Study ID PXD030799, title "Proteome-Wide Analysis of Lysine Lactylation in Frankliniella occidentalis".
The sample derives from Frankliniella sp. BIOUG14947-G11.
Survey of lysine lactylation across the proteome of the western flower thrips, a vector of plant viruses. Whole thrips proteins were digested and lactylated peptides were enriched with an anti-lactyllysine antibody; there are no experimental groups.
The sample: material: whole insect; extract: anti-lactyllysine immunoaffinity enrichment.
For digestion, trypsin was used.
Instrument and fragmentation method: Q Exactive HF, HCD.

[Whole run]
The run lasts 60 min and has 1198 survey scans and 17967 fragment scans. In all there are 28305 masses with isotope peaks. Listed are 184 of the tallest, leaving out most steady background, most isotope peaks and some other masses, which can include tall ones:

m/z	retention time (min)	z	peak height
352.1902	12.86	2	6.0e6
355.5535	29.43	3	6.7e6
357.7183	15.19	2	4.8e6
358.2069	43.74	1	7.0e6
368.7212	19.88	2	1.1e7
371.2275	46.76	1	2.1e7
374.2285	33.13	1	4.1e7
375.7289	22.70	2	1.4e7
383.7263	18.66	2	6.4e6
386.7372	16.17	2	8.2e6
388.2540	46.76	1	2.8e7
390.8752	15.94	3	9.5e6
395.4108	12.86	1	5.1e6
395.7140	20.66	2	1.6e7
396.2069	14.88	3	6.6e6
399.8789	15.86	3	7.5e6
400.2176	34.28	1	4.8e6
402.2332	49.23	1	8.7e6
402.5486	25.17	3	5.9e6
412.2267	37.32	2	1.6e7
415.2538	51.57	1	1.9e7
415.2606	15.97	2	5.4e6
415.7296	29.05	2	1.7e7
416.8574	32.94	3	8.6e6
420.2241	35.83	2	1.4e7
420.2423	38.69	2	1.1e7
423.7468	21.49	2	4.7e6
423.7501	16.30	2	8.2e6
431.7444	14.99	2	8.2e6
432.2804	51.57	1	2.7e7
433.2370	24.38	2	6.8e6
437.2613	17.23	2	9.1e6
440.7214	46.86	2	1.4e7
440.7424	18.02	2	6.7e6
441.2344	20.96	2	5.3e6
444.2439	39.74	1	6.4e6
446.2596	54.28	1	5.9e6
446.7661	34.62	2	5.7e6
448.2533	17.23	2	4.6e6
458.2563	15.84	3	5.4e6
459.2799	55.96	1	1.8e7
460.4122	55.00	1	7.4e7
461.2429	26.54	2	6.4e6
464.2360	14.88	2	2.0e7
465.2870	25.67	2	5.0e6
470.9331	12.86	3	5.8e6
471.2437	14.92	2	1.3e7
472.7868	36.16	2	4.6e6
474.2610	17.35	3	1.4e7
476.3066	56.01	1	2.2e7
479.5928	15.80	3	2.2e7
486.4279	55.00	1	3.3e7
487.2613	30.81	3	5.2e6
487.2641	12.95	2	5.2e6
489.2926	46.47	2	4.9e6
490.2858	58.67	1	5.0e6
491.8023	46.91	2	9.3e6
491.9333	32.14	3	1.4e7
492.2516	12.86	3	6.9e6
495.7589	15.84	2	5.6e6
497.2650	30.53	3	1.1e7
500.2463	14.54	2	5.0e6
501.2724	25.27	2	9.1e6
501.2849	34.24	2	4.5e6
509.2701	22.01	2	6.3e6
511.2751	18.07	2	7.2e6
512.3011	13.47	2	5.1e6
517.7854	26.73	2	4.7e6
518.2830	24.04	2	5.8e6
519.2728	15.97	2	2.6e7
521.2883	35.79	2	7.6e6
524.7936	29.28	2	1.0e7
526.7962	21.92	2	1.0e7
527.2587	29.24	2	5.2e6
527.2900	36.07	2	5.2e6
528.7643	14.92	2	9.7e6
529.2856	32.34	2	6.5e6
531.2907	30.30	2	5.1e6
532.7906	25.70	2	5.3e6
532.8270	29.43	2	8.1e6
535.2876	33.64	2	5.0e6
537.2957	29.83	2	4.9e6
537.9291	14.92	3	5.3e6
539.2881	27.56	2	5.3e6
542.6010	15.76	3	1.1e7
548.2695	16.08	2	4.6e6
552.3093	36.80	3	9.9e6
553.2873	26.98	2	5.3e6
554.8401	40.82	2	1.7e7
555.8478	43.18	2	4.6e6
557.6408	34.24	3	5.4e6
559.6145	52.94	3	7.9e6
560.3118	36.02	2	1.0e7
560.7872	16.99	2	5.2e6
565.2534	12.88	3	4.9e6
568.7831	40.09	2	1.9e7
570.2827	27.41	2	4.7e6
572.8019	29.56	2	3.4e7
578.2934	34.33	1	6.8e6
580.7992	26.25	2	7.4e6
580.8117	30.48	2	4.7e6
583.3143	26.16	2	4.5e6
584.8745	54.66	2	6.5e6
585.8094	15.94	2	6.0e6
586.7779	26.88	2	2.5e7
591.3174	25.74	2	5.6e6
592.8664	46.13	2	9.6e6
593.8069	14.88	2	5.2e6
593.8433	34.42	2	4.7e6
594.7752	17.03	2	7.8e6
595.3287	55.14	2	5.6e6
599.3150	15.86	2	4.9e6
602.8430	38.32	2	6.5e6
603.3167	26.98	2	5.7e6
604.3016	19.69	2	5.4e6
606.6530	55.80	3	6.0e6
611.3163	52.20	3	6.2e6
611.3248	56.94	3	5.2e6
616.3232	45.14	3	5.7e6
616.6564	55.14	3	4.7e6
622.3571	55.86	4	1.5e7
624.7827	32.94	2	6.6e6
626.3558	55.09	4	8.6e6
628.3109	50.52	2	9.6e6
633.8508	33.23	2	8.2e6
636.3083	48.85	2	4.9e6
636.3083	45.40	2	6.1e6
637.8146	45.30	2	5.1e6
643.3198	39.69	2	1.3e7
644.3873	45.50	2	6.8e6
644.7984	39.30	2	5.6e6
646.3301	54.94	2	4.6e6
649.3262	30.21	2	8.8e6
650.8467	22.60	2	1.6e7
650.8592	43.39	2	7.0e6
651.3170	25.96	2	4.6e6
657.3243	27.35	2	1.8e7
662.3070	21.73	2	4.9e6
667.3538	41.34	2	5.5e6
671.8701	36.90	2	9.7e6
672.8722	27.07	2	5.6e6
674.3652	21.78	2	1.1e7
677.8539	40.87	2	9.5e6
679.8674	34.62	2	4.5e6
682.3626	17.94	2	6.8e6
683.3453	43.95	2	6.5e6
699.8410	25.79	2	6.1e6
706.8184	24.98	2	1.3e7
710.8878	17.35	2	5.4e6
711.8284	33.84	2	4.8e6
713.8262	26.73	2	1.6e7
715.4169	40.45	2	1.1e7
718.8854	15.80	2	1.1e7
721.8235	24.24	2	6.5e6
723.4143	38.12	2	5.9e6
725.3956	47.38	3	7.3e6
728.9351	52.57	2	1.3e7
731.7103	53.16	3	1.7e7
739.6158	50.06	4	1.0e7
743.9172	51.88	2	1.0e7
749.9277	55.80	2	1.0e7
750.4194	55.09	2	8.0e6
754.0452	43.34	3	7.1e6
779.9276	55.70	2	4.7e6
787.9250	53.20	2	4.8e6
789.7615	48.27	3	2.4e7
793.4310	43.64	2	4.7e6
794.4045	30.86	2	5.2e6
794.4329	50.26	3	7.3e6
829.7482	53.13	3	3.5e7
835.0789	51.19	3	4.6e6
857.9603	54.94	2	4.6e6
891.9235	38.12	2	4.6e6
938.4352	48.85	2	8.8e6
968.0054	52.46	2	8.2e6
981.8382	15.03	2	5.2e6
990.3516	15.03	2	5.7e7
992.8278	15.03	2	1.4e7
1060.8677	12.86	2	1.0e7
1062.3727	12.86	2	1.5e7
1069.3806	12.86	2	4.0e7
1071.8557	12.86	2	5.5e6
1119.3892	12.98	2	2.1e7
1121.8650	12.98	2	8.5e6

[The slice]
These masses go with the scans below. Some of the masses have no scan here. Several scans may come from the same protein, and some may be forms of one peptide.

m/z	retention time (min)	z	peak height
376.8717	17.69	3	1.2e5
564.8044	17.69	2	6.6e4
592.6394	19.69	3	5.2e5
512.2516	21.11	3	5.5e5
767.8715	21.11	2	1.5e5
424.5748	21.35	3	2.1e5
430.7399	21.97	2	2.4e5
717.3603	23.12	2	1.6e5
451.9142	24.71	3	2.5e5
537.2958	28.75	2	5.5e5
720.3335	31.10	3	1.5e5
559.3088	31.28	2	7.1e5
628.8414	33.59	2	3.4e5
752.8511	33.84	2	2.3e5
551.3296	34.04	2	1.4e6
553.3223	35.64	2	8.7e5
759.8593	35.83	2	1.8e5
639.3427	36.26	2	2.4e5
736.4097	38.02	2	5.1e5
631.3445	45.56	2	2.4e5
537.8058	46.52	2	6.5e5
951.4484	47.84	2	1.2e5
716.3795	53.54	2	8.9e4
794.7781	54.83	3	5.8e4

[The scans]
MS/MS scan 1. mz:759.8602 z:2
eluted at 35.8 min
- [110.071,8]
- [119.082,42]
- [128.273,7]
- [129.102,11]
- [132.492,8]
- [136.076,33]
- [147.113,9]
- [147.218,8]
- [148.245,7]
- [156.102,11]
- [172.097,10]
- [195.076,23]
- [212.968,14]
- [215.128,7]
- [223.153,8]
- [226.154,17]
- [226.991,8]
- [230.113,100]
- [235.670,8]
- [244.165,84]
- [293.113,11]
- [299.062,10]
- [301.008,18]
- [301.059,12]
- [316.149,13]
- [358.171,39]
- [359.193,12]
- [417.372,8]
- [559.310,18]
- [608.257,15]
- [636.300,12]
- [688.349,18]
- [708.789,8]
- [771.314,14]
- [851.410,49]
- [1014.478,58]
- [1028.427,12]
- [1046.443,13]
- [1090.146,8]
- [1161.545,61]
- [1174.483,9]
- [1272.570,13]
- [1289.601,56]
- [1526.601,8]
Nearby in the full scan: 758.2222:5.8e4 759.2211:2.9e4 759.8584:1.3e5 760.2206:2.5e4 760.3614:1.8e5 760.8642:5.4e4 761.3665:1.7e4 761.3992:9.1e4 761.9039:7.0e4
Annotation: y1-H2O at 129.102, imm Y at 136.076, y1 at 147.113, y2-H2O at 226.154, b2 at 230.113, y2 at 244.165, internal YE at 293.113, internal K(lac)D at 316.149, b3 at 358.171, y3 at 359.193, y4 at 559.310, internal YEK(lac)D at 608.257, y9-H2O(2+) at 636.300, y5 at 688.349, y6 at 851.410, y7 at 1014.478, y8 at 1161.545, y9-NH3 at 1272.570, y9 at 1289.601
Assignment: TQQFYYEK(lac)DPK - 0.90
From: Alpha-1,4 glucan phosphorylase (LOC113206561, A0A6J1SCP9, Frankliniella occidentalis)

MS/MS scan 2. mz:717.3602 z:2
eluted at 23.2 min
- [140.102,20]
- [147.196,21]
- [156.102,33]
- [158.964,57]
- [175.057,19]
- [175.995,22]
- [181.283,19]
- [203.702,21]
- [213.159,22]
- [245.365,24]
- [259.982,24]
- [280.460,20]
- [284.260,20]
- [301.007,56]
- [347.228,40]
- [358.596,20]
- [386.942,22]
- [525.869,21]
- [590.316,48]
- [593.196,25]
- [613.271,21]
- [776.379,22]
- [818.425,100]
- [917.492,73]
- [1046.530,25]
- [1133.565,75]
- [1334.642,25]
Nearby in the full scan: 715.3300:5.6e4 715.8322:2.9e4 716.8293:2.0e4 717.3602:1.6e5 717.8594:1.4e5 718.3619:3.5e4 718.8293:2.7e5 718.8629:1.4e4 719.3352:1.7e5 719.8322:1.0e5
Annotation: y2 at 347.228, y4 at 590.316, y6 at 818.425, y7 at 917.492, y8 at 1046.530, y9 at 1133.565, y12 at 1334.642
Assignment: VGGSSEVEVNEK(lac)K - 0.50 or VGGSSEVEVNEKK(lac) - 0.40
The doubt is over which residue is modified.
From: Heat shock protein 60 (hsp60, I6ZGD4, Frankliniella occidentalis)

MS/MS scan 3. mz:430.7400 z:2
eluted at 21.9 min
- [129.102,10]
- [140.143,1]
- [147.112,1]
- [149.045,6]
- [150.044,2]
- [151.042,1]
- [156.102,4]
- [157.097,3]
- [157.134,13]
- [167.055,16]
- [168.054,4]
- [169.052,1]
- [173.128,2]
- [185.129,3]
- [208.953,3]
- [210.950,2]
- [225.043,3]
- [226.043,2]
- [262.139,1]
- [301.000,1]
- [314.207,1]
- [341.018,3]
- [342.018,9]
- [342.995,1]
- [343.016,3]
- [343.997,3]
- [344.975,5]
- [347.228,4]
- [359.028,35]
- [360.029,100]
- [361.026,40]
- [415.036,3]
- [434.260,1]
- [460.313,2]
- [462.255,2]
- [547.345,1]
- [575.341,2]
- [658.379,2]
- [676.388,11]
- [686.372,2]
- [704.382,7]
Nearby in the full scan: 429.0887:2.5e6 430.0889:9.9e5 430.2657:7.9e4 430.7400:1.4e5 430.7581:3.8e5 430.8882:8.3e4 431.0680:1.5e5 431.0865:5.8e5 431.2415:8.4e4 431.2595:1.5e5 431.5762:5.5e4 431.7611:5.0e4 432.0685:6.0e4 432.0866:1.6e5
Annotation: a2 at 129.102, y1 at 147.112, b2 at 157.097, y2 at 262.139, y3 at 462.255, y4 at 575.341, y5-H2O at 686.372, y5 at 704.382
Assignment: GVELK(lac)DK - 0.40 or something unlisted - 0.60
From: Heat shock protein 60 (hsp60, I6ZGD4, Frankliniella occidentalis), if the peptide is right

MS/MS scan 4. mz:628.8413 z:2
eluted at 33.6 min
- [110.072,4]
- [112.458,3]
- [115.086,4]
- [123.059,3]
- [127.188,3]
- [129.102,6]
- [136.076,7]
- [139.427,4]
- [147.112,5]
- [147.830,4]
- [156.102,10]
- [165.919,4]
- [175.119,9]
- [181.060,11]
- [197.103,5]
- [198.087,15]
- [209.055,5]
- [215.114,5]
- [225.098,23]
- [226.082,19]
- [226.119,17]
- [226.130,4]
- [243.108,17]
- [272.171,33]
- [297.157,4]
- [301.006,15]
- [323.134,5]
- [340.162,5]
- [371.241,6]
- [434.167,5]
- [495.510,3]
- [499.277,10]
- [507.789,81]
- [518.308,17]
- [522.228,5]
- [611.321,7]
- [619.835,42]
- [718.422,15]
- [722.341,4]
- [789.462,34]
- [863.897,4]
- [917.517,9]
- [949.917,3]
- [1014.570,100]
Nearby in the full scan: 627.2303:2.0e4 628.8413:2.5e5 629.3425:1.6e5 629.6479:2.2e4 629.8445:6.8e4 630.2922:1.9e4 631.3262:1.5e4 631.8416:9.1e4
Annotation: y1 at 175.119, a2 at 215.114, b2-H2O at 225.098, b2-NH3 at 226.082, internal PQ at 226.119, b2 at 243.108, y2 at 272.171, internal PQA at 297.157, b3-NH3 at 323.134, b3 at 340.162, y3 at 371.241, y8-NH3(2+) at 499.277, y8(2+) at 507.789, y4 at 518.308, b5-NH3 at 522.228, prec-H2O(2+) at 619.835, y5 at 718.422, b6-NH3 at 722.341, y6 at 789.462, y7 at 917.517, y8 at 1014.570
Assignment: QNPQAK(lac)FVPR - 0.90
From: Alpha-1,4 glucan phosphorylase (LOC113206561, A0A6J1SCP9, Frankliniella occidentalis)

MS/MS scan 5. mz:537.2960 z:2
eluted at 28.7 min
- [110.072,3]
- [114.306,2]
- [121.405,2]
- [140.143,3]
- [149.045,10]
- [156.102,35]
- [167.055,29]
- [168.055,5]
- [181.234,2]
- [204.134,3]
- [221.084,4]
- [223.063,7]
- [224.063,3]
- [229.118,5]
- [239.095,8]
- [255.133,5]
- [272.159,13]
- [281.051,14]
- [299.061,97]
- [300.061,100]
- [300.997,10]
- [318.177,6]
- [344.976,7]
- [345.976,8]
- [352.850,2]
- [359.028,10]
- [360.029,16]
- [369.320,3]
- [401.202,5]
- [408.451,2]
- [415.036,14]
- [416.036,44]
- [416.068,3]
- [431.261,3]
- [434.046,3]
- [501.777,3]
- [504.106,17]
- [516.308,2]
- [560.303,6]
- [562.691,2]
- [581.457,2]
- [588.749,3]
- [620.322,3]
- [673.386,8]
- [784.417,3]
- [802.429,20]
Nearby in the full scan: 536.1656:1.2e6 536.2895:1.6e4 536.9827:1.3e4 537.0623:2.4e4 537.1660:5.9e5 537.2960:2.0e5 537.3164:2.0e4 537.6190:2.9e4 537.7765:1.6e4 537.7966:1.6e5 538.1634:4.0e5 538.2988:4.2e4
Annotation: y2 at 204.134, b2-NH3 at 255.133, b2 at 272.159, y3 at 318.177, b3 at 401.202, y4 at 431.261, y8(2+) at 501.777, y5 at 560.303, y6 at 673.386, y7-H2O at 784.417, y7 at 802.429
Assignment: AK(lac)EIELNGK - 0.40 or something unlisted - 0.60
From: 40S ribosomal protein S7 (LOC113207959, A0A6J1SMH6, Frankliniella occidentalis), if the peptide is right

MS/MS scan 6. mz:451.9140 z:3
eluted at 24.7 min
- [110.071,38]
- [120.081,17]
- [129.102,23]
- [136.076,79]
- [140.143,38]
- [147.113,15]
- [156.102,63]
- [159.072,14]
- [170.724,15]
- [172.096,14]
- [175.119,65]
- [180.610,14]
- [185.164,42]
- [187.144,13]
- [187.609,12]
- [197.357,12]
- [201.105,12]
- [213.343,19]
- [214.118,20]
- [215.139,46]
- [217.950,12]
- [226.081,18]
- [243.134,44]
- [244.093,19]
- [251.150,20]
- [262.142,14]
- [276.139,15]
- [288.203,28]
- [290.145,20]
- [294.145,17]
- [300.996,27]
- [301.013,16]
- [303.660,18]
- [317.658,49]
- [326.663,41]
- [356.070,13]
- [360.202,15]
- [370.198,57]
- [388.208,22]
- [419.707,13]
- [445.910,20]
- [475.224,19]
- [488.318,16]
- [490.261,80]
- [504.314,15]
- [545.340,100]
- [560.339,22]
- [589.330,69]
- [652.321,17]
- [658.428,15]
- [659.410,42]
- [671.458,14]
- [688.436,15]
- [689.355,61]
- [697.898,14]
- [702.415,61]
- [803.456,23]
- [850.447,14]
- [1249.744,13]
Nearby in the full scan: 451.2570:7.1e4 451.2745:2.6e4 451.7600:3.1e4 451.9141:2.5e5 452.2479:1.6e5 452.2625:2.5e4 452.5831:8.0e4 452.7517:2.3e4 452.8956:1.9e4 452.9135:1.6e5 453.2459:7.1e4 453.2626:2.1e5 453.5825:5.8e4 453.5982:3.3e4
Annotation: imm H at 110.071, imm Y at 136.076, y1 at 175.119, internal TL-CO at 187.144, internal TL at 215.139, b2 at 251.150, b4(2+) at 276.139, y2 at 290.145, b5-H2O(2+) at 317.658, b5(2+) at 326.663, b3-H2O at 370.198, b3 at 388.208, prec-H2O(3+) at 445.910, y3 at 490.261, y4 at 589.330, b5 at 652.321, y5 at 702.415, y6 at 803.456
Assignment: HLHYTLVK(lac)DR - 0.90
From: Alpha-1,4 glucan phosphorylase (LOC113206561, A0A6J1SCP9, Frankliniella occidentalis)

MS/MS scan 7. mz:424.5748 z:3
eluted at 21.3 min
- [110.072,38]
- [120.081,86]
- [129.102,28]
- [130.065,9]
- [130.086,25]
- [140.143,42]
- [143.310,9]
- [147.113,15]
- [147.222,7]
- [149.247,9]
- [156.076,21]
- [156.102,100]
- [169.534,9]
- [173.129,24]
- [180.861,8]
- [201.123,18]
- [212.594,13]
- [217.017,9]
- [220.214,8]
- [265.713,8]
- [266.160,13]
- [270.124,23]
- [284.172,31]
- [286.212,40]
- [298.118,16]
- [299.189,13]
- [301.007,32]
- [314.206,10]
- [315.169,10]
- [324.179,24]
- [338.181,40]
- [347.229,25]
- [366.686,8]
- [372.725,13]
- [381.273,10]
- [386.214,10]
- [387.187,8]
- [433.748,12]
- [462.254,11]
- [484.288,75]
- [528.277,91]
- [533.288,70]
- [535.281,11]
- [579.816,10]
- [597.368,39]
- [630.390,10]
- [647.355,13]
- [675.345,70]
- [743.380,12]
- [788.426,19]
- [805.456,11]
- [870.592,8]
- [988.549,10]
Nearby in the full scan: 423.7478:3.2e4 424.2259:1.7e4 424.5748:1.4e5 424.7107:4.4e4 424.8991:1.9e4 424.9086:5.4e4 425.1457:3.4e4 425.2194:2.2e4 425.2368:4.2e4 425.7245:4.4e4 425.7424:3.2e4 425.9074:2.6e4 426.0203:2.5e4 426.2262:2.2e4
Annotation: imm H at 110.072, imm F at 120.081, y1-H2O at 129.102, y1-NH3 at 130.086, y1 at 147.113, y2-H2O at 266.160, y2 at 284.172, internal LK(lac)-CO at 286.212, y4(2+) at 299.189, internal LK(lac) at 314.206, internal K(lac)H at 338.181, y5(2+) at 372.725, y3 at 484.288, b4 at 528.277, y8(2+) at 579.816, y4 at 597.368, a5 at 647.355, b5 at 675.345, b6 at 788.426, b7 at 988.549
Assignment: LREEFLK(lac)HK - 0.90
From: NADH dehydrogenase [ubiquinone] 1 alpha subcomplex subunit 6 (LOC113205964, A0A6J1S958, Frankliniella occidentalis)

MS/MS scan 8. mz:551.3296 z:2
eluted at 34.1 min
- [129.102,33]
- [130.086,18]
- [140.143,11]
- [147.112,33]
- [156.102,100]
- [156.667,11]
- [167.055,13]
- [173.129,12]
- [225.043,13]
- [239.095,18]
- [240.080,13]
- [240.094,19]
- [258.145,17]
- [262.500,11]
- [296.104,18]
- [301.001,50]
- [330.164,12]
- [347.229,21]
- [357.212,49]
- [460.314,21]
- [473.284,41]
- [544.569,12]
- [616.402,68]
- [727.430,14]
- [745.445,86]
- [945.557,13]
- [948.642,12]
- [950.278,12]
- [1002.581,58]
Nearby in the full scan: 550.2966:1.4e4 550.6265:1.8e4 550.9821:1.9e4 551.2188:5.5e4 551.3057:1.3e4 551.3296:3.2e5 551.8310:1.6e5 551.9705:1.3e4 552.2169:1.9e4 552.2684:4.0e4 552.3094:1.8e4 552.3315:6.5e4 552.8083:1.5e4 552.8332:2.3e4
Annotation: a2 at 129.102, y1-NH3 at 130.086, y1 at 147.112, internal GK(lac) at 258.145, internal K(lac)E at 330.164, y3 at 347.229, b3 at 357.212, y4 at 460.314, y8(2+) at 473.284, y6 at 616.402, y7-H2O at 727.430, y7 at 745.445, y8 at 945.557, y9 at 1002.581
Assignment: VGK(lac)EGVITVK - 0.90
From: Heat shock protein 60 (hsp60, I6ZGD4, Frankliniella occidentalis)

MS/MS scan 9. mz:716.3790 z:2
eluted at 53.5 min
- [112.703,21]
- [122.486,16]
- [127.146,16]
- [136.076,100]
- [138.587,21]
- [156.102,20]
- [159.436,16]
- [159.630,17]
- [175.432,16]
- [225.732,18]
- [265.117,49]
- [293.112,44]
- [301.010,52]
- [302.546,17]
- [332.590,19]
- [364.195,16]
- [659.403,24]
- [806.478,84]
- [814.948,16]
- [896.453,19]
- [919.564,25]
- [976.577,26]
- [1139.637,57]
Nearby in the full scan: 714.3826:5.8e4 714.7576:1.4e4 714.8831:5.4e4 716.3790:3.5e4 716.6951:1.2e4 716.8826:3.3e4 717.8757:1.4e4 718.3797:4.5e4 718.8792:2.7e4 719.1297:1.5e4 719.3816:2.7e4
Annotation: imm Y at 136.076, a2 at 265.117, b2 at 293.112, y5 at 659.403, y6 at 806.478, y7 at 919.564, y8 at 976.577, y9 at 1139.637
Assignment: YEYGIFAQK(lac)IK - 0.75 or YEYGIFAQKIK(lac) - 0.15
The doubt is over which residue is modified.
From: Alpha-1,4 glucan phosphorylase (LOC113206561, A0A6J1SCP9, Frankliniella occidentalis)

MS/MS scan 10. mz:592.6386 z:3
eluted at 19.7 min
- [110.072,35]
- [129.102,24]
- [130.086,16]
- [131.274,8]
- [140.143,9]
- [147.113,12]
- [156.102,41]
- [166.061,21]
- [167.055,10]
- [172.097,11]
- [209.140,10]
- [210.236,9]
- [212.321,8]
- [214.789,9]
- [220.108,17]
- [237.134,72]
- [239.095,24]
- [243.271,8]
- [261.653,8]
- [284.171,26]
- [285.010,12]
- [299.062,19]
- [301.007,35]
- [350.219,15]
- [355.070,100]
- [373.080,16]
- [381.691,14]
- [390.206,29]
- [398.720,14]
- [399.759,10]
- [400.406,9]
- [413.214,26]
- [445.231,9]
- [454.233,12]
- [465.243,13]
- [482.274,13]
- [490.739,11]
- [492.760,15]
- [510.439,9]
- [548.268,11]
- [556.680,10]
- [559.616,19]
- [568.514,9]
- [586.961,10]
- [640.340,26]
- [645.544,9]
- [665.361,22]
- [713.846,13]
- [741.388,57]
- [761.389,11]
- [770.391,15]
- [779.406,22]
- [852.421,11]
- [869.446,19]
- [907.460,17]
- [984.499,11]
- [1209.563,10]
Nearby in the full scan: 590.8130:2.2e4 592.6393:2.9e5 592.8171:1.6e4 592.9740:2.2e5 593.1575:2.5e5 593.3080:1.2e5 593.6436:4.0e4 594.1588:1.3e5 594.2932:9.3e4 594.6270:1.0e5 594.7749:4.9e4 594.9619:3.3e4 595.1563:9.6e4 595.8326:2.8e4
Annotation: imm H at 110.072, y1-H2O at 129.102, y1-NH3 at 130.086, y1 at 147.113, a2 at 209.140, b2 at 237.134, y2 at 284.171, b3 at 350.219, b6-NH3(2+) at 381.691, b6(2+) at 390.206, y3 at 413.214, b7-H2O(2+) at 445.231, b7(2+) at 454.233, b4 at 465.243, y8-NH3(2+) at 490.739, y13(3+) at 559.616, prec-NH3(3+) at 586.961, y5 at 640.340, b5 at 665.361, y11(2+) at 713.846, y6 at 741.388, b6-H2O at 761.389, y12(2+) at 770.391, b6 at 779.406, y7-NH3 at 852.421, y7 at 869.446, b7 at 907.460
Assignment: VHLDK(lac)NQQTNIEHK - 0.90
From: 40S ribosomal protein S7 (LOC113207959, A0A6J1SMH6, Frankliniella occidentalis)

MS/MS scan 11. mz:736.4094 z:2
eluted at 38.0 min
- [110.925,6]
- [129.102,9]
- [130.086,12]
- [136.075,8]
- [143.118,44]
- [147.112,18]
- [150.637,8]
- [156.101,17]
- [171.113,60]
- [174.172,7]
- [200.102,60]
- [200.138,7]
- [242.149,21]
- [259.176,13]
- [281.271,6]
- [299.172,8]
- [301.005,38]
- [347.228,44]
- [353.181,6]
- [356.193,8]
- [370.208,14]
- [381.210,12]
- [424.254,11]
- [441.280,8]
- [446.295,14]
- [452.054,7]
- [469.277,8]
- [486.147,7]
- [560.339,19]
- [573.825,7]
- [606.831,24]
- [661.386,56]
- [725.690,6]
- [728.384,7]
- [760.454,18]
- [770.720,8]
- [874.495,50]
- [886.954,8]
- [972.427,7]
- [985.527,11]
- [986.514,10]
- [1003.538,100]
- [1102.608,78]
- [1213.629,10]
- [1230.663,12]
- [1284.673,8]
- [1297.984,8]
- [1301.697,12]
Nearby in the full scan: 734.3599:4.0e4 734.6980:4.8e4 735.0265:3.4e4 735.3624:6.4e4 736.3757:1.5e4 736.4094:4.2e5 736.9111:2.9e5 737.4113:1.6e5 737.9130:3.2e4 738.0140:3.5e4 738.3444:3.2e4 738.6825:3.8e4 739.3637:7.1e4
Annotation: y1-H2O at 129.102, y1-NH3 at 130.086, a2 at 143.118, y1 at 147.112, b2 at 171.113, internal AQ at 200.102, b3 at 242.149, internal AQV at 299.172, y2 at 347.228, b4-NH3 at 353.181, b4 at 370.208, a5 at 441.280, y3 at 446.295, b5 at 469.277, y4 at 560.339, y10-H2O(2+) at 606.831, y5 at 661.386, y6 at 760.454, y7 at 874.495, y8-H2O at 985.527, y8-NH3 at 986.514, y8 at 1003.538, y9 at 1102.608, y10-NH3 at 1213.629, y10 at 1230.663, y11-NH3 at 1284.673, y11 at 1301.697
Assignment: GIAQVENVTNVK(lac)K - 0.90
From: Alpha-1,4 glucan phosphorylase (LOC113206561, A0A6J1SCP9, Frankliniella occidentalis)

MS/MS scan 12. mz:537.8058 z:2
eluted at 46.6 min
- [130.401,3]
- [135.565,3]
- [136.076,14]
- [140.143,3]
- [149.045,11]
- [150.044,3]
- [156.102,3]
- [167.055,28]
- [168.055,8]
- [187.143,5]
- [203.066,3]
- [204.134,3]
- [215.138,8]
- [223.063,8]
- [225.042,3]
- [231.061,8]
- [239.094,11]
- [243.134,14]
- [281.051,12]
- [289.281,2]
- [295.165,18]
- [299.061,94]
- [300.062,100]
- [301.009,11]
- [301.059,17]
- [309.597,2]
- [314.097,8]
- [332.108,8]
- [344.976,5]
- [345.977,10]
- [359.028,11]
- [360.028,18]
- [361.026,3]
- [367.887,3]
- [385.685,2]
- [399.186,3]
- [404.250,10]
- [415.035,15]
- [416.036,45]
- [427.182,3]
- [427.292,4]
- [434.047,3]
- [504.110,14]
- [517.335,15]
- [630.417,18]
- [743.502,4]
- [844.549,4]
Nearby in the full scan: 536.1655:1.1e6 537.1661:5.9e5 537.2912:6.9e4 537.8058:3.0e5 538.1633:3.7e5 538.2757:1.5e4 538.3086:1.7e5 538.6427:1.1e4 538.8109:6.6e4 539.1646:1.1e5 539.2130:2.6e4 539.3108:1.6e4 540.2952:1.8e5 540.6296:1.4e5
Annotation: a2 at 203.066, y2 at 204.134, b2 at 231.061, b3-H2O at 314.097, b3 at 332.108, y3 at 404.250, b4-H2O at 427.182, y4 at 517.335, y5 at 630.417, y6 at 743.502, y7 at 844.549
Assignment: DDTLLLK(lac)GK - 0.40 or something unlisted - 0.60
From: Heat shock protein 60 (hsp60, I6ZGD4, Frankliniella occidentalis), if the peptide is right

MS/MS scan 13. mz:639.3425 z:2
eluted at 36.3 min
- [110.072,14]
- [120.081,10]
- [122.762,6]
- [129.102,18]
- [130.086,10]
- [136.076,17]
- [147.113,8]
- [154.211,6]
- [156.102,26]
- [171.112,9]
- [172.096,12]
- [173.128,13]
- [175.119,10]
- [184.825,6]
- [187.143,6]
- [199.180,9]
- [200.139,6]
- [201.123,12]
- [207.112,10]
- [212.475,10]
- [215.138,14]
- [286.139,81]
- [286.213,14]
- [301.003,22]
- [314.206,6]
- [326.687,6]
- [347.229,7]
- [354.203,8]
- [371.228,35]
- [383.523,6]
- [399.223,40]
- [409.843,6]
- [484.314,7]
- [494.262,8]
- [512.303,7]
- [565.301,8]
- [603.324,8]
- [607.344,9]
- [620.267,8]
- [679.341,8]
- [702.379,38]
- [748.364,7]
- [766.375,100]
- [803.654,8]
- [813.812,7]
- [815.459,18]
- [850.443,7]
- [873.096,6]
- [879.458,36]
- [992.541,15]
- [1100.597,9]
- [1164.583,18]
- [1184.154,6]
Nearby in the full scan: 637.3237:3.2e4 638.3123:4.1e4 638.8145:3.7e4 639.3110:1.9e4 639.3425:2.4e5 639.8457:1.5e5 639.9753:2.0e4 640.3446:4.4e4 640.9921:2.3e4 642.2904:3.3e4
Annotation: y1-H2O at 129.102, y1-NH3 at 130.086, y1 at 147.113, b2 at 171.112, internal IS-CO at 173.128, internal IS at 201.123, b3 at 286.139, internal LIS at 314.206, y2 at 347.229, a4 at 371.228, b4 at 399.223, a5 at 484.314, y3 at 494.262, b5 at 512.303, y4 at 565.301, prec-CH4SO(2+) at 607.344, y5 at 679.341, y6-CH4SO at 702.379, y6-H2O at 748.364, y6 at 766.375, y7-CH4SO at 815.459, y7 at 879.458, y8 at 992.541, y10-CH4SO at 1100.597, y10 at 1164.583
Assignment: IGDLISNAM(ox)K(lac)K - 0.90
From: Heat shock protein 60 (hsp60, I6ZGD4, Frankliniella occidentalis)

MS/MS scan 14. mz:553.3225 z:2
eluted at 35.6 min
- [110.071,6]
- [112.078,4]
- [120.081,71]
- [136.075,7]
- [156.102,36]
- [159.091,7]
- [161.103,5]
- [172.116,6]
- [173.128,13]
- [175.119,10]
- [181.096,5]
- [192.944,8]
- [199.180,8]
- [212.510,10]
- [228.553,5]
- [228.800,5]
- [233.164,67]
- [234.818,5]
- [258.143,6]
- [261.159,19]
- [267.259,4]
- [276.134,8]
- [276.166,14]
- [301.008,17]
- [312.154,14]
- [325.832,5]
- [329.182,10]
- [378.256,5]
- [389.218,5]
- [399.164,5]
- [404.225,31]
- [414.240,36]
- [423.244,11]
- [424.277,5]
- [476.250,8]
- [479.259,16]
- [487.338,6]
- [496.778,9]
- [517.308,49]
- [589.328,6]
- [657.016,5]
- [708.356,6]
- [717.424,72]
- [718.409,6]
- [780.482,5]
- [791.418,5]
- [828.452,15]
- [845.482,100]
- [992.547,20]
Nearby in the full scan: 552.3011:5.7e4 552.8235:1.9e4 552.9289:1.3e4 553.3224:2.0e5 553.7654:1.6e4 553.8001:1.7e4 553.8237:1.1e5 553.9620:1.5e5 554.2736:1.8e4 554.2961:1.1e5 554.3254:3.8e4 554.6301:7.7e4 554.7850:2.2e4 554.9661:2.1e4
Annotation: imm F at 120.081, y1 at 175.119, a2 at 233.164, b2 at 261.159, internal FQ at 276.134, y2 at 276.166, internal QK(lac) at 329.182, b3 at 389.218, y3 at 404.225, y6-H2O(2+) at 414.240, y6(2+) at 423.244, internal FQK(lac) at 476.250, y7(2+) at 496.778, y4 at 517.308, b4 at 589.328, y5 at 717.424, y6-NH3 at 828.452, y6 at 845.482, y7 at 992.547
Assignment: LFQK(lac)IQTR - 0.90
From: 40S ribosomal protein S7 (LOC113207959, A0A6J1SMH6, Frankliniella occidentalis)

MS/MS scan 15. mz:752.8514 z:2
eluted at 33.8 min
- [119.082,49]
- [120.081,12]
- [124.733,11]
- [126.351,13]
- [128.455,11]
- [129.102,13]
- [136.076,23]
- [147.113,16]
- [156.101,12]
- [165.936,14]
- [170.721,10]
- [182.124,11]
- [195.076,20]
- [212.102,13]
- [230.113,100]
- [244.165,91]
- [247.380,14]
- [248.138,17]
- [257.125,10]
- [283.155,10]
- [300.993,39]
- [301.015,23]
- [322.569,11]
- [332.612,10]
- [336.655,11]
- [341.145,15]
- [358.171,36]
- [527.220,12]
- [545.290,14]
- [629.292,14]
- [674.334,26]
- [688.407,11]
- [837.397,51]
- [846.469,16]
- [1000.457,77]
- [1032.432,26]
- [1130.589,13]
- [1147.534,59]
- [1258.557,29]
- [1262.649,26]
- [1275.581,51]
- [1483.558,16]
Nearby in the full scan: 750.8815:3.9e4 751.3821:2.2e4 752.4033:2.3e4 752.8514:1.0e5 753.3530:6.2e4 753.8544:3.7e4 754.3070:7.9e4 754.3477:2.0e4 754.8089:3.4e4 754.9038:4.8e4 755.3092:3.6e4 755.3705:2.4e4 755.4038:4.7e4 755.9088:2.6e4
Relative to scan 1, the neutral mass is about 14.02 Da lighter. Shared peaks include that scan's b2, b3, y1 and y2. Shifted by that mass: scan 1's y4 to 545.290, y5 to 674.334, y6 to 837.397, y7 to 1000.457, y8 to 1147.534.
Annotation: imm F at 120.081, y1-H2O at 129.102, imm Y at 136.076, y1 at 147.113, b2-H2O at 212.102, b2 at 230.113, y2 at 244.165, internal QQ at 257.125, b3-NH3 at 341.145, b3 at 358.171, y4 at 545.290, y9-H2O(2+) at 629.292, y5 at 674.334, y6 at 837.397, y7 at 1000.457, y8 at 1147.534, y9-NH3 at 1258.557, y9 at 1275.581
Assignment: TQQFYYEK(cm)DPK - 0.75 or something unlisted - 0.25
From: Alpha-1,4 glucan phosphorylase (LOC113206561, A0A6J1SCP9, Frankliniella occidentalis), if the peptide is right

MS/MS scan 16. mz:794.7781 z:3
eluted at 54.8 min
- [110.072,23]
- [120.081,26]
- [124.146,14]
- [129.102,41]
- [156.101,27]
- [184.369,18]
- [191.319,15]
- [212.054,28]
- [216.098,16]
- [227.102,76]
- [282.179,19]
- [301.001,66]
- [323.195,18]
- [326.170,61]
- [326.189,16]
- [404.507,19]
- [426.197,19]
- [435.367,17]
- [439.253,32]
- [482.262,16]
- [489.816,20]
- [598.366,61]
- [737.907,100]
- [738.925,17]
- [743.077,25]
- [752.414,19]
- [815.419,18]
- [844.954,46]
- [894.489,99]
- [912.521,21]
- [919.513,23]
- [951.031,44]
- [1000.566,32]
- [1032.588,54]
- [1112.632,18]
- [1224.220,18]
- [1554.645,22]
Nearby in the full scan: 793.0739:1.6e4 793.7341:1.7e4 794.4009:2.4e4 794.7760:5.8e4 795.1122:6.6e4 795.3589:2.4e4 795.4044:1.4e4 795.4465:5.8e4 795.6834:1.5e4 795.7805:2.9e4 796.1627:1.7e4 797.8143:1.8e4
Annotation: imm H at 110.072, a2 at 129.102, internal VPE at 326.170, internal PEVI at 439.253, b5 at 482.262, y13(2+) at 737.907, y15(2+) at 844.954, y16(2+) at 894.489, y17(2+) at 951.031, y18(2+) at 1000.566, y9 at 1112.632
Assignment: GVPEVIVVDPAGHK(hib)NTVPVNVR - 0.30 or something unlisted - 0.70
From: Filamin-A (KUF71_009928, A0AAE1HHB2, Frankliniella fusca), if the peptide is right

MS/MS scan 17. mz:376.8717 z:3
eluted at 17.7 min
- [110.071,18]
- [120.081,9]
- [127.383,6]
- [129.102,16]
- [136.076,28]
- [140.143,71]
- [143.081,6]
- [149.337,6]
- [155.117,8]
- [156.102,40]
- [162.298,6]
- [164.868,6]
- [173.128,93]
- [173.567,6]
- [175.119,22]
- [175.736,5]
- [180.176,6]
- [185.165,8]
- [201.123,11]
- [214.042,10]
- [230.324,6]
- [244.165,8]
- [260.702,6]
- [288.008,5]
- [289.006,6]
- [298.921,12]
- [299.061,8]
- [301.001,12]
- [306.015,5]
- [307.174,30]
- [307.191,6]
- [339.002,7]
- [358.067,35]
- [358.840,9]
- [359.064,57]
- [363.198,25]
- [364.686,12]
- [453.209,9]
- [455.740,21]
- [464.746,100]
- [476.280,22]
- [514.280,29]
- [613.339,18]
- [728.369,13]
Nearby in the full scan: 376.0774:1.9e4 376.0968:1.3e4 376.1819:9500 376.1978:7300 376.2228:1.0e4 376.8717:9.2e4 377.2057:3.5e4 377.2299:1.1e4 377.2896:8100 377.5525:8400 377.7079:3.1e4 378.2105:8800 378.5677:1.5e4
Annotation: imm H at 110.071, a2 at 173.128, y1 at 175.119, b2 at 201.123, y5(2+) at 307.174, y3 at 363.198, y6(2+) at 364.686, internal K(lac)DH at 453.209, y7-H2O(2+) at 455.740, y7(2+) at 464.746, y4 at 476.280, y8(2+) at 514.280, y5 at 613.339, y6 at 728.369
Assignment: TVK(lac)DHLTSR - 0.90
From: Alpha-1,4 glucan phosphorylase (LOC113206561, A0A6J1SCP9, Frankliniella occidentalis)

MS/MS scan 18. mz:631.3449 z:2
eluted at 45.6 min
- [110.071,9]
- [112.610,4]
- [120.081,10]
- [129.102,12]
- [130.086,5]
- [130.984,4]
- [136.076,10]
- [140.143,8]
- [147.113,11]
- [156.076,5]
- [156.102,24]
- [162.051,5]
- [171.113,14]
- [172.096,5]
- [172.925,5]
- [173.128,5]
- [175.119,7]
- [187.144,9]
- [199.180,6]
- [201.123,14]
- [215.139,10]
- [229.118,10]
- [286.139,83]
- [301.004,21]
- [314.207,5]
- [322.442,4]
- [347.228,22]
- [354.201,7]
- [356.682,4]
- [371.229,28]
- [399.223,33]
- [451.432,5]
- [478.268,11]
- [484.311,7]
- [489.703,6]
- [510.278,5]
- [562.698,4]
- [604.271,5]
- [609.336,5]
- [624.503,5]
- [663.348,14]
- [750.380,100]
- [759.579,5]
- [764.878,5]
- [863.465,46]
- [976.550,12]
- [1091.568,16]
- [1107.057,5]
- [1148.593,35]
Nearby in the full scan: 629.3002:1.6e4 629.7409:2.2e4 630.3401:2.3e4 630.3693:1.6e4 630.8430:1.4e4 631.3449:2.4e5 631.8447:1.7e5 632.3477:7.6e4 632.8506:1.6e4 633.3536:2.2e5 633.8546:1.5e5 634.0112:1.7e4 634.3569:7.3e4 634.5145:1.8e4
Against scan 13, this peptide measures about 16.00 Da lighter. Recurring here: scan 13's b2, b3, b4, y1 and y2. Shifted by that mass: that scan's y3 to 478.268, y5 to 663.348, y6 to 750.380, y7 to 863.465, y8 to 976.550.
Annotation: y1-H2O at 129.102, y1-NH3 at 130.086, y1 at 147.113, b2 at 171.113, internal IS-CO at 173.128, internal IS at 201.123, internal DL at 229.118, b3 at 286.139, internal LIS at 314.207, y2 at 347.228, a4 at 371.229, b4 at 399.223, y3 at 478.268, y5 at 663.348, y6 at 750.380, y7 at 863.465, y8 at 976.550, y9 at 1091.568, y10 at 1148.593
Assignment: IGDLISNAMK(lac)K - 0.90
From: Heat shock protein 60 (hsp60, I6ZGD4, Frankliniella occidentalis)

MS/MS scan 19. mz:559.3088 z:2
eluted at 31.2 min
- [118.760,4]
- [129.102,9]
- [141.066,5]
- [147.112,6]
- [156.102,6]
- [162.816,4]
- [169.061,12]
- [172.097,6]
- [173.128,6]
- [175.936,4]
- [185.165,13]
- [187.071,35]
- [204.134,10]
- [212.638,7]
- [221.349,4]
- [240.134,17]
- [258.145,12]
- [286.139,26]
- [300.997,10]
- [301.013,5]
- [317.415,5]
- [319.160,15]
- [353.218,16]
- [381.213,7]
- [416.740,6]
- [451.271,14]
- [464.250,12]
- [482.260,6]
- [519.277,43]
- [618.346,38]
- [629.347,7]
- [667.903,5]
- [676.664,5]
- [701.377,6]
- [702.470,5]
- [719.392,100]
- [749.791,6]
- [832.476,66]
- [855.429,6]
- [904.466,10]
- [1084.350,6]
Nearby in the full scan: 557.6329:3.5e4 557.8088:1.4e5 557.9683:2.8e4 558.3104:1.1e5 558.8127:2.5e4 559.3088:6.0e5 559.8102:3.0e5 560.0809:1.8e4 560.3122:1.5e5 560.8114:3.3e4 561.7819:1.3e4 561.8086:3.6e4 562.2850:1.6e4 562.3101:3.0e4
Annotation: y1-H2O at 129.102, y1 at 147.112, b2-H2O at 169.061, b2 at 187.071, y2 at 204.134, a3 at 258.145, b3 at 286.139, y3 at 319.160, b4-H2O at 381.213, y7(2+) at 416.740, b5-H2O at 482.260, y4 at 519.277, y5 at 618.346, y6-H2O at 701.377, y6 at 719.392, y7 at 832.476
Assignment: EGVITVK(lac)DGK - 0.90
From: Heat shock protein 60 (hsp60, I6ZGD4, Frankliniella occidentalis)

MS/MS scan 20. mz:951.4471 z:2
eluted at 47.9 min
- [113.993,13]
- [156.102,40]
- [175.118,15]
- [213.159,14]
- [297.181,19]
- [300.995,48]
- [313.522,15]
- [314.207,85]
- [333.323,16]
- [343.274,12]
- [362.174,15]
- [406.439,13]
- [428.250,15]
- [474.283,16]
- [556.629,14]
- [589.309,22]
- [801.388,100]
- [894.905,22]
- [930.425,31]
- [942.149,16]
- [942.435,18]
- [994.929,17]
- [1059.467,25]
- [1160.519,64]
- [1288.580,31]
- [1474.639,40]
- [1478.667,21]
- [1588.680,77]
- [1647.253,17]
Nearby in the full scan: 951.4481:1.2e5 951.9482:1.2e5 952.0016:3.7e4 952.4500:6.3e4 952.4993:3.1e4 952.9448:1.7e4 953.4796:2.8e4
Annotation: y1 at 175.118, b2-NH3 at 297.181, b2 at 314.207, b3 at 428.250, y3 at 474.283, y4 at 589.309, y6 at 801.388, y14(2+) at 894.905, y7 at 930.425, prec-H2O(2+) at 942.435, y8 at 1059.467, y9 at 1160.519, y10 at 1288.580, y12 at 1474.639, y13 at 1588.680
Assignment: IK(lac)NGEQTEEPDDWLR - 0.90
From: Alpha-1,4 glucan phosphorylase (LOC113206561, A0A6J1SCP9, Frankliniella occidentalis)

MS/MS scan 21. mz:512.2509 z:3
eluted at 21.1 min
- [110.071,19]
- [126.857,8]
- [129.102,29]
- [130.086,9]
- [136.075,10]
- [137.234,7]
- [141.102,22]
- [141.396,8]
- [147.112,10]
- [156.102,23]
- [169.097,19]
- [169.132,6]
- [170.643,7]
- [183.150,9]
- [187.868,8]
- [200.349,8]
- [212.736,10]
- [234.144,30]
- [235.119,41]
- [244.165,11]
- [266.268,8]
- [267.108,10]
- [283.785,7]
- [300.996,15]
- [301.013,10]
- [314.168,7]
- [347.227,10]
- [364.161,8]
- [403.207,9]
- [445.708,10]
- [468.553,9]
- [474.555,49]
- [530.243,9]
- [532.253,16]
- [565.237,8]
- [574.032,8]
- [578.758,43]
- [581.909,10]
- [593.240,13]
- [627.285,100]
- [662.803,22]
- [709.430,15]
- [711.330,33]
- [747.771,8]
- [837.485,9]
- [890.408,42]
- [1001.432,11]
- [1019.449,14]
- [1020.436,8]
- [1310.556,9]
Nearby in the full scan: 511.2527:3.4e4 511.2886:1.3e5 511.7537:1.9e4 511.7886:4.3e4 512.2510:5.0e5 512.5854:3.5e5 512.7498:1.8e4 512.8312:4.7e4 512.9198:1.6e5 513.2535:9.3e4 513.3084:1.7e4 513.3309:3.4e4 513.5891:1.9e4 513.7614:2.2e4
Annotation: imm H at 110.071, y1-H2O at 129.102, y1-NH3 at 130.086, internal PA-CO at 141.102, y1 at 147.112, internal PA at 169.097, a2 at 183.150, y2 at 234.144, internal PH at 235.119, internal HE at 267.108, b6-H2O(2+) at 314.168, internal PHE at 364.161, internal PAPH at 403.207, y7(2+) at 445.708, y12(3+) at 474.555, internal PAPHE at 532.253, y9(2+) at 578.758, y5 at 593.240, y10(2+) at 627.285, y11(2+) at 662.803, y12(2+) at 711.330, y7 at 890.408, y8-H2O at 1001.432, y8 at 1019.449
Assignment: LPAPHEPK(lac)DDESK - 0.85 or something unlisted - 0.15
From: Alpha-1,4 glucan phosphorylase (LOC113206561, A0A6J1SCP9, Frankliniella occidentalis)

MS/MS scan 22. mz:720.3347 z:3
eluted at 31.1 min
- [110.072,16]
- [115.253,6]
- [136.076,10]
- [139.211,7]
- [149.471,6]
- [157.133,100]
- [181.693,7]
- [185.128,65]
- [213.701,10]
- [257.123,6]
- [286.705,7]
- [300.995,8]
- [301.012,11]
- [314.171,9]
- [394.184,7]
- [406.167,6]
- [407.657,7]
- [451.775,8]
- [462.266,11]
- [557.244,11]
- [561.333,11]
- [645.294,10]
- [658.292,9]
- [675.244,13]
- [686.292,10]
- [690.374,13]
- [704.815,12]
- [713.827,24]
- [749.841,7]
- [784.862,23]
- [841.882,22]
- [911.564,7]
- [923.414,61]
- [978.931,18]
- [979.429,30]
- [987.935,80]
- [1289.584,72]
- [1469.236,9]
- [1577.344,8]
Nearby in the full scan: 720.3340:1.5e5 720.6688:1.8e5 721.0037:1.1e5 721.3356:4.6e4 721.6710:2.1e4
Annotation: imm H at 110.072, imm Y at 136.076, a2 at 157.133, b2 at 185.128, internal NAA at 257.123, b3 at 314.171, internal NAAH at 394.184, y3 at 462.266, y4 at 561.333, y10(2+) at 645.294, y5 at 690.374, y11-H2O(2+) at 704.815, y11(2+) at 713.827, y13(2+) at 784.862, y14(2+) at 841.882, y15(2+) at 923.414, y16-H2O(2+) at 978.931, y16-NH3(2+) at 979.429, y16(2+) at 987.935, y10 at 1289.584
Assignment: ALEYNAAHPEEDEEVSK(lac)R - 0.75 or something unlisted - 0.25
From: Larval cuticle protein 65Ag1-like (LOC113204976, A0A6J1S563, Frankliniella occidentalis), if the peptide is right

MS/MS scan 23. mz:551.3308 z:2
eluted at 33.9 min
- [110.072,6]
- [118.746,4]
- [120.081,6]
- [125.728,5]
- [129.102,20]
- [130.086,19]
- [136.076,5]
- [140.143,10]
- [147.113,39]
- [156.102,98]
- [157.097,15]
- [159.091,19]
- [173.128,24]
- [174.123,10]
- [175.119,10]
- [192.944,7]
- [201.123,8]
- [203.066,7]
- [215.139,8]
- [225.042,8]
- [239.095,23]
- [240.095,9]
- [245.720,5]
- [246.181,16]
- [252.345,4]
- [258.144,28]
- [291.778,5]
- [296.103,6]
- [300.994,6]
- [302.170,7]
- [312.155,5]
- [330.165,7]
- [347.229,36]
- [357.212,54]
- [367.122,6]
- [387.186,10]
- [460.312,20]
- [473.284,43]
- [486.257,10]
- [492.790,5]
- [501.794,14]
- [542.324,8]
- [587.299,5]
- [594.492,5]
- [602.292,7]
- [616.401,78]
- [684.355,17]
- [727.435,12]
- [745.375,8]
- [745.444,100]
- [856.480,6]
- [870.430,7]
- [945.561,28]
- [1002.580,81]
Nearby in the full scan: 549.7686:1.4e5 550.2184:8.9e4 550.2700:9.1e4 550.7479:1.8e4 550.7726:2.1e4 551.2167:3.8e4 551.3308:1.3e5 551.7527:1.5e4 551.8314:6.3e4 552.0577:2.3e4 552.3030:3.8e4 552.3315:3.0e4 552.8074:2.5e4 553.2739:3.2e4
The same precursor as scan 8 and at about the same time. Recurring here: scan 8's y1, y3, y4, y6, y7, y8, y8(2+) and y9.
Annotation: a2 at 129.102, y1-NH3 at 130.086, y1 at 147.113, b2 at 157.097, internal TV-CO at 173.128, internal TV at 201.123, internal IT at 215.139, y2 at 246.181, internal GK(lac) at 258.144, internal K(lac)E-CO at 302.170, internal K(lac)E-H2O at 312.155, internal K(lac)E at 330.165, y3 at 347.229, b3 at 357.212, internal GK(lac)E at 387.186, y4 at 460.312, y8(2+) at 473.284, b4 at 486.257, y9-H2O(2+) at 492.790, y9(2+) at 501.794, prec-H2O(2+) at 542.324, y6 at 616.401, y7-H2O at 727.435, y7 at 745.444, b8 at 856.480, y8 at 945.561, y9 at 1002.580
Assignment: VGK(lac)EGVITVK - 0.90
From: Heat shock protein 60 (hsp60, I6ZGD4, Frankliniella occidentalis)

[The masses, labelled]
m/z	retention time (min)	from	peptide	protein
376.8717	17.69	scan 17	TVK(lac)DHLTSR	Alpha-1,4 glucan phosphorylase (A0A6J1SCP9)
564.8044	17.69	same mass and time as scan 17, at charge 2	TVK(lac)DHLTSR	Alpha-1,4 glucan phosphorylase (A0A6J1SCP9)
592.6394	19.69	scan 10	VHLDK(lac)NQQTNIEHK	40S ribosomal protein S7 (A0A6J1SMH6)
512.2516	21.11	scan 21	LPAPHEPK(lac)DDESK	Alpha-1,4 glucan phosphorylase (A0A6J1SCP9)
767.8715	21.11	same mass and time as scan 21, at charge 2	LPAPHEPK(lac)DDESK	Alpha-1,4 glucan phosphorylase (A0A6J1SCP9)
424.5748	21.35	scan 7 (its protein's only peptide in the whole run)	LREEFLK(lac)HK	NADH dehydrogenase [ubiquinone] 1 alpha subcomplex subunit 6 (A0A6J1S958) (rests on one peptide)
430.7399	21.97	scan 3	GVELK(lac)DK (only a guess)	hsp60, if the peptide is right
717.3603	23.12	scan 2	VGGSSEVEVNEK(lac)K (site uncertain)	hsp60
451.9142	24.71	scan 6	HLHYTLVK(lac)DR	Alpha-1,4 glucan phosphorylase (A0A6J1SCP9)
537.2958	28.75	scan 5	AK(lac)EIELNGK (only a guess)	40S ribosomal protein S7 (A0A6J1SMH6), if the peptide is right
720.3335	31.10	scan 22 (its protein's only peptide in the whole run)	ALEYNAAHPEEDEEVSK(lac)R (uncertain)	Larval cuticle protein 65Ag1-like (A0A6J1S563), if the peptide is right (rests on one peptide)
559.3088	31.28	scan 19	EGVITVK(lac)DGK	hsp60
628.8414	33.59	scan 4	QNPQAK(lac)FVPR	Alpha-1,4 glucan phosphorylase (A0A6J1SCP9)
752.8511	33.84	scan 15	TQQFYYEK(cm)DPK (uncertain)	Alpha-1,4 glucan phosphorylase (A0A6J1SCP9), if the peptide is right
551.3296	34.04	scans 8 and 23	VGK(lac)EGVITVK	hsp60
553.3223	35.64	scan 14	LFQK(lac)IQTR	40S ribosomal protein S7 (A0A6J1SMH6)
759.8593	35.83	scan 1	TQQFYYEK(lac)DPK	Alpha-1,4 glucan phosphorylase (A0A6J1SCP9)
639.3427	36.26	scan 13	IGDLISNAM(ox)K(lac)K	hsp60
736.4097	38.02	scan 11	GIAQVENVTNVK(lac)K	Alpha-1,4 glucan phosphorylase (A0A6J1SCP9)
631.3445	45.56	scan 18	IGDLISNAMK(lac)K	hsp60
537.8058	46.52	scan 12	DDTLLLK(lac)GK (only a guess)	hsp60, if the peptide is right
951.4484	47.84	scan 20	IK(lac)NGEQTEEPDDWLR	Alpha-1,4 glucan phosphorylase (A0A6J1SCP9)
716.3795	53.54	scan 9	YEYGIFAQK(lac)IK (site uncertain)	Alpha-1,4 glucan phosphorylase (A0A6J1SCP9)
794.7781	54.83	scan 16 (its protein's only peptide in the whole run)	GVPEVIVVDPAGHK(hib)NTVPVNVR (only a guess)	Filamin-A (A0AAE1HHB2), if the peptide is right (rests on one peptide)

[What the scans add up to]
- Scans 1, 4, 6, 9, 11, 17, 20 and 21: 8 peptides of Alpha-1,4 glucan phosphorylase (LOC113206561, A0A6J1SCP9, Frankliniella occidentalis). These scans cover residues 18-30, 35-44, 59-67, 71-81, 162-185, 593-602 and 835-847 of its 847 residues. Scan 15 may belong here too.
- Scans 2, 8, 13, 18, 19 and 23: 4 peptides of Heat shock protein 60 (hsp60, I6ZGD4, Frankliniella occidentalis). These scans cover residues 178-201 and 402-414 of its 575 residues. Scans 3 and 12 may belong here too.
- Scans 10 and 14: 2 peptides of 40S ribosomal protein S7 (LOC113207959, A0A6J1SMH6, Frankliniella occidentalis). These scans cover residues 70-77 and 155-168 of its 193 residues. Scan 5 may belong here too.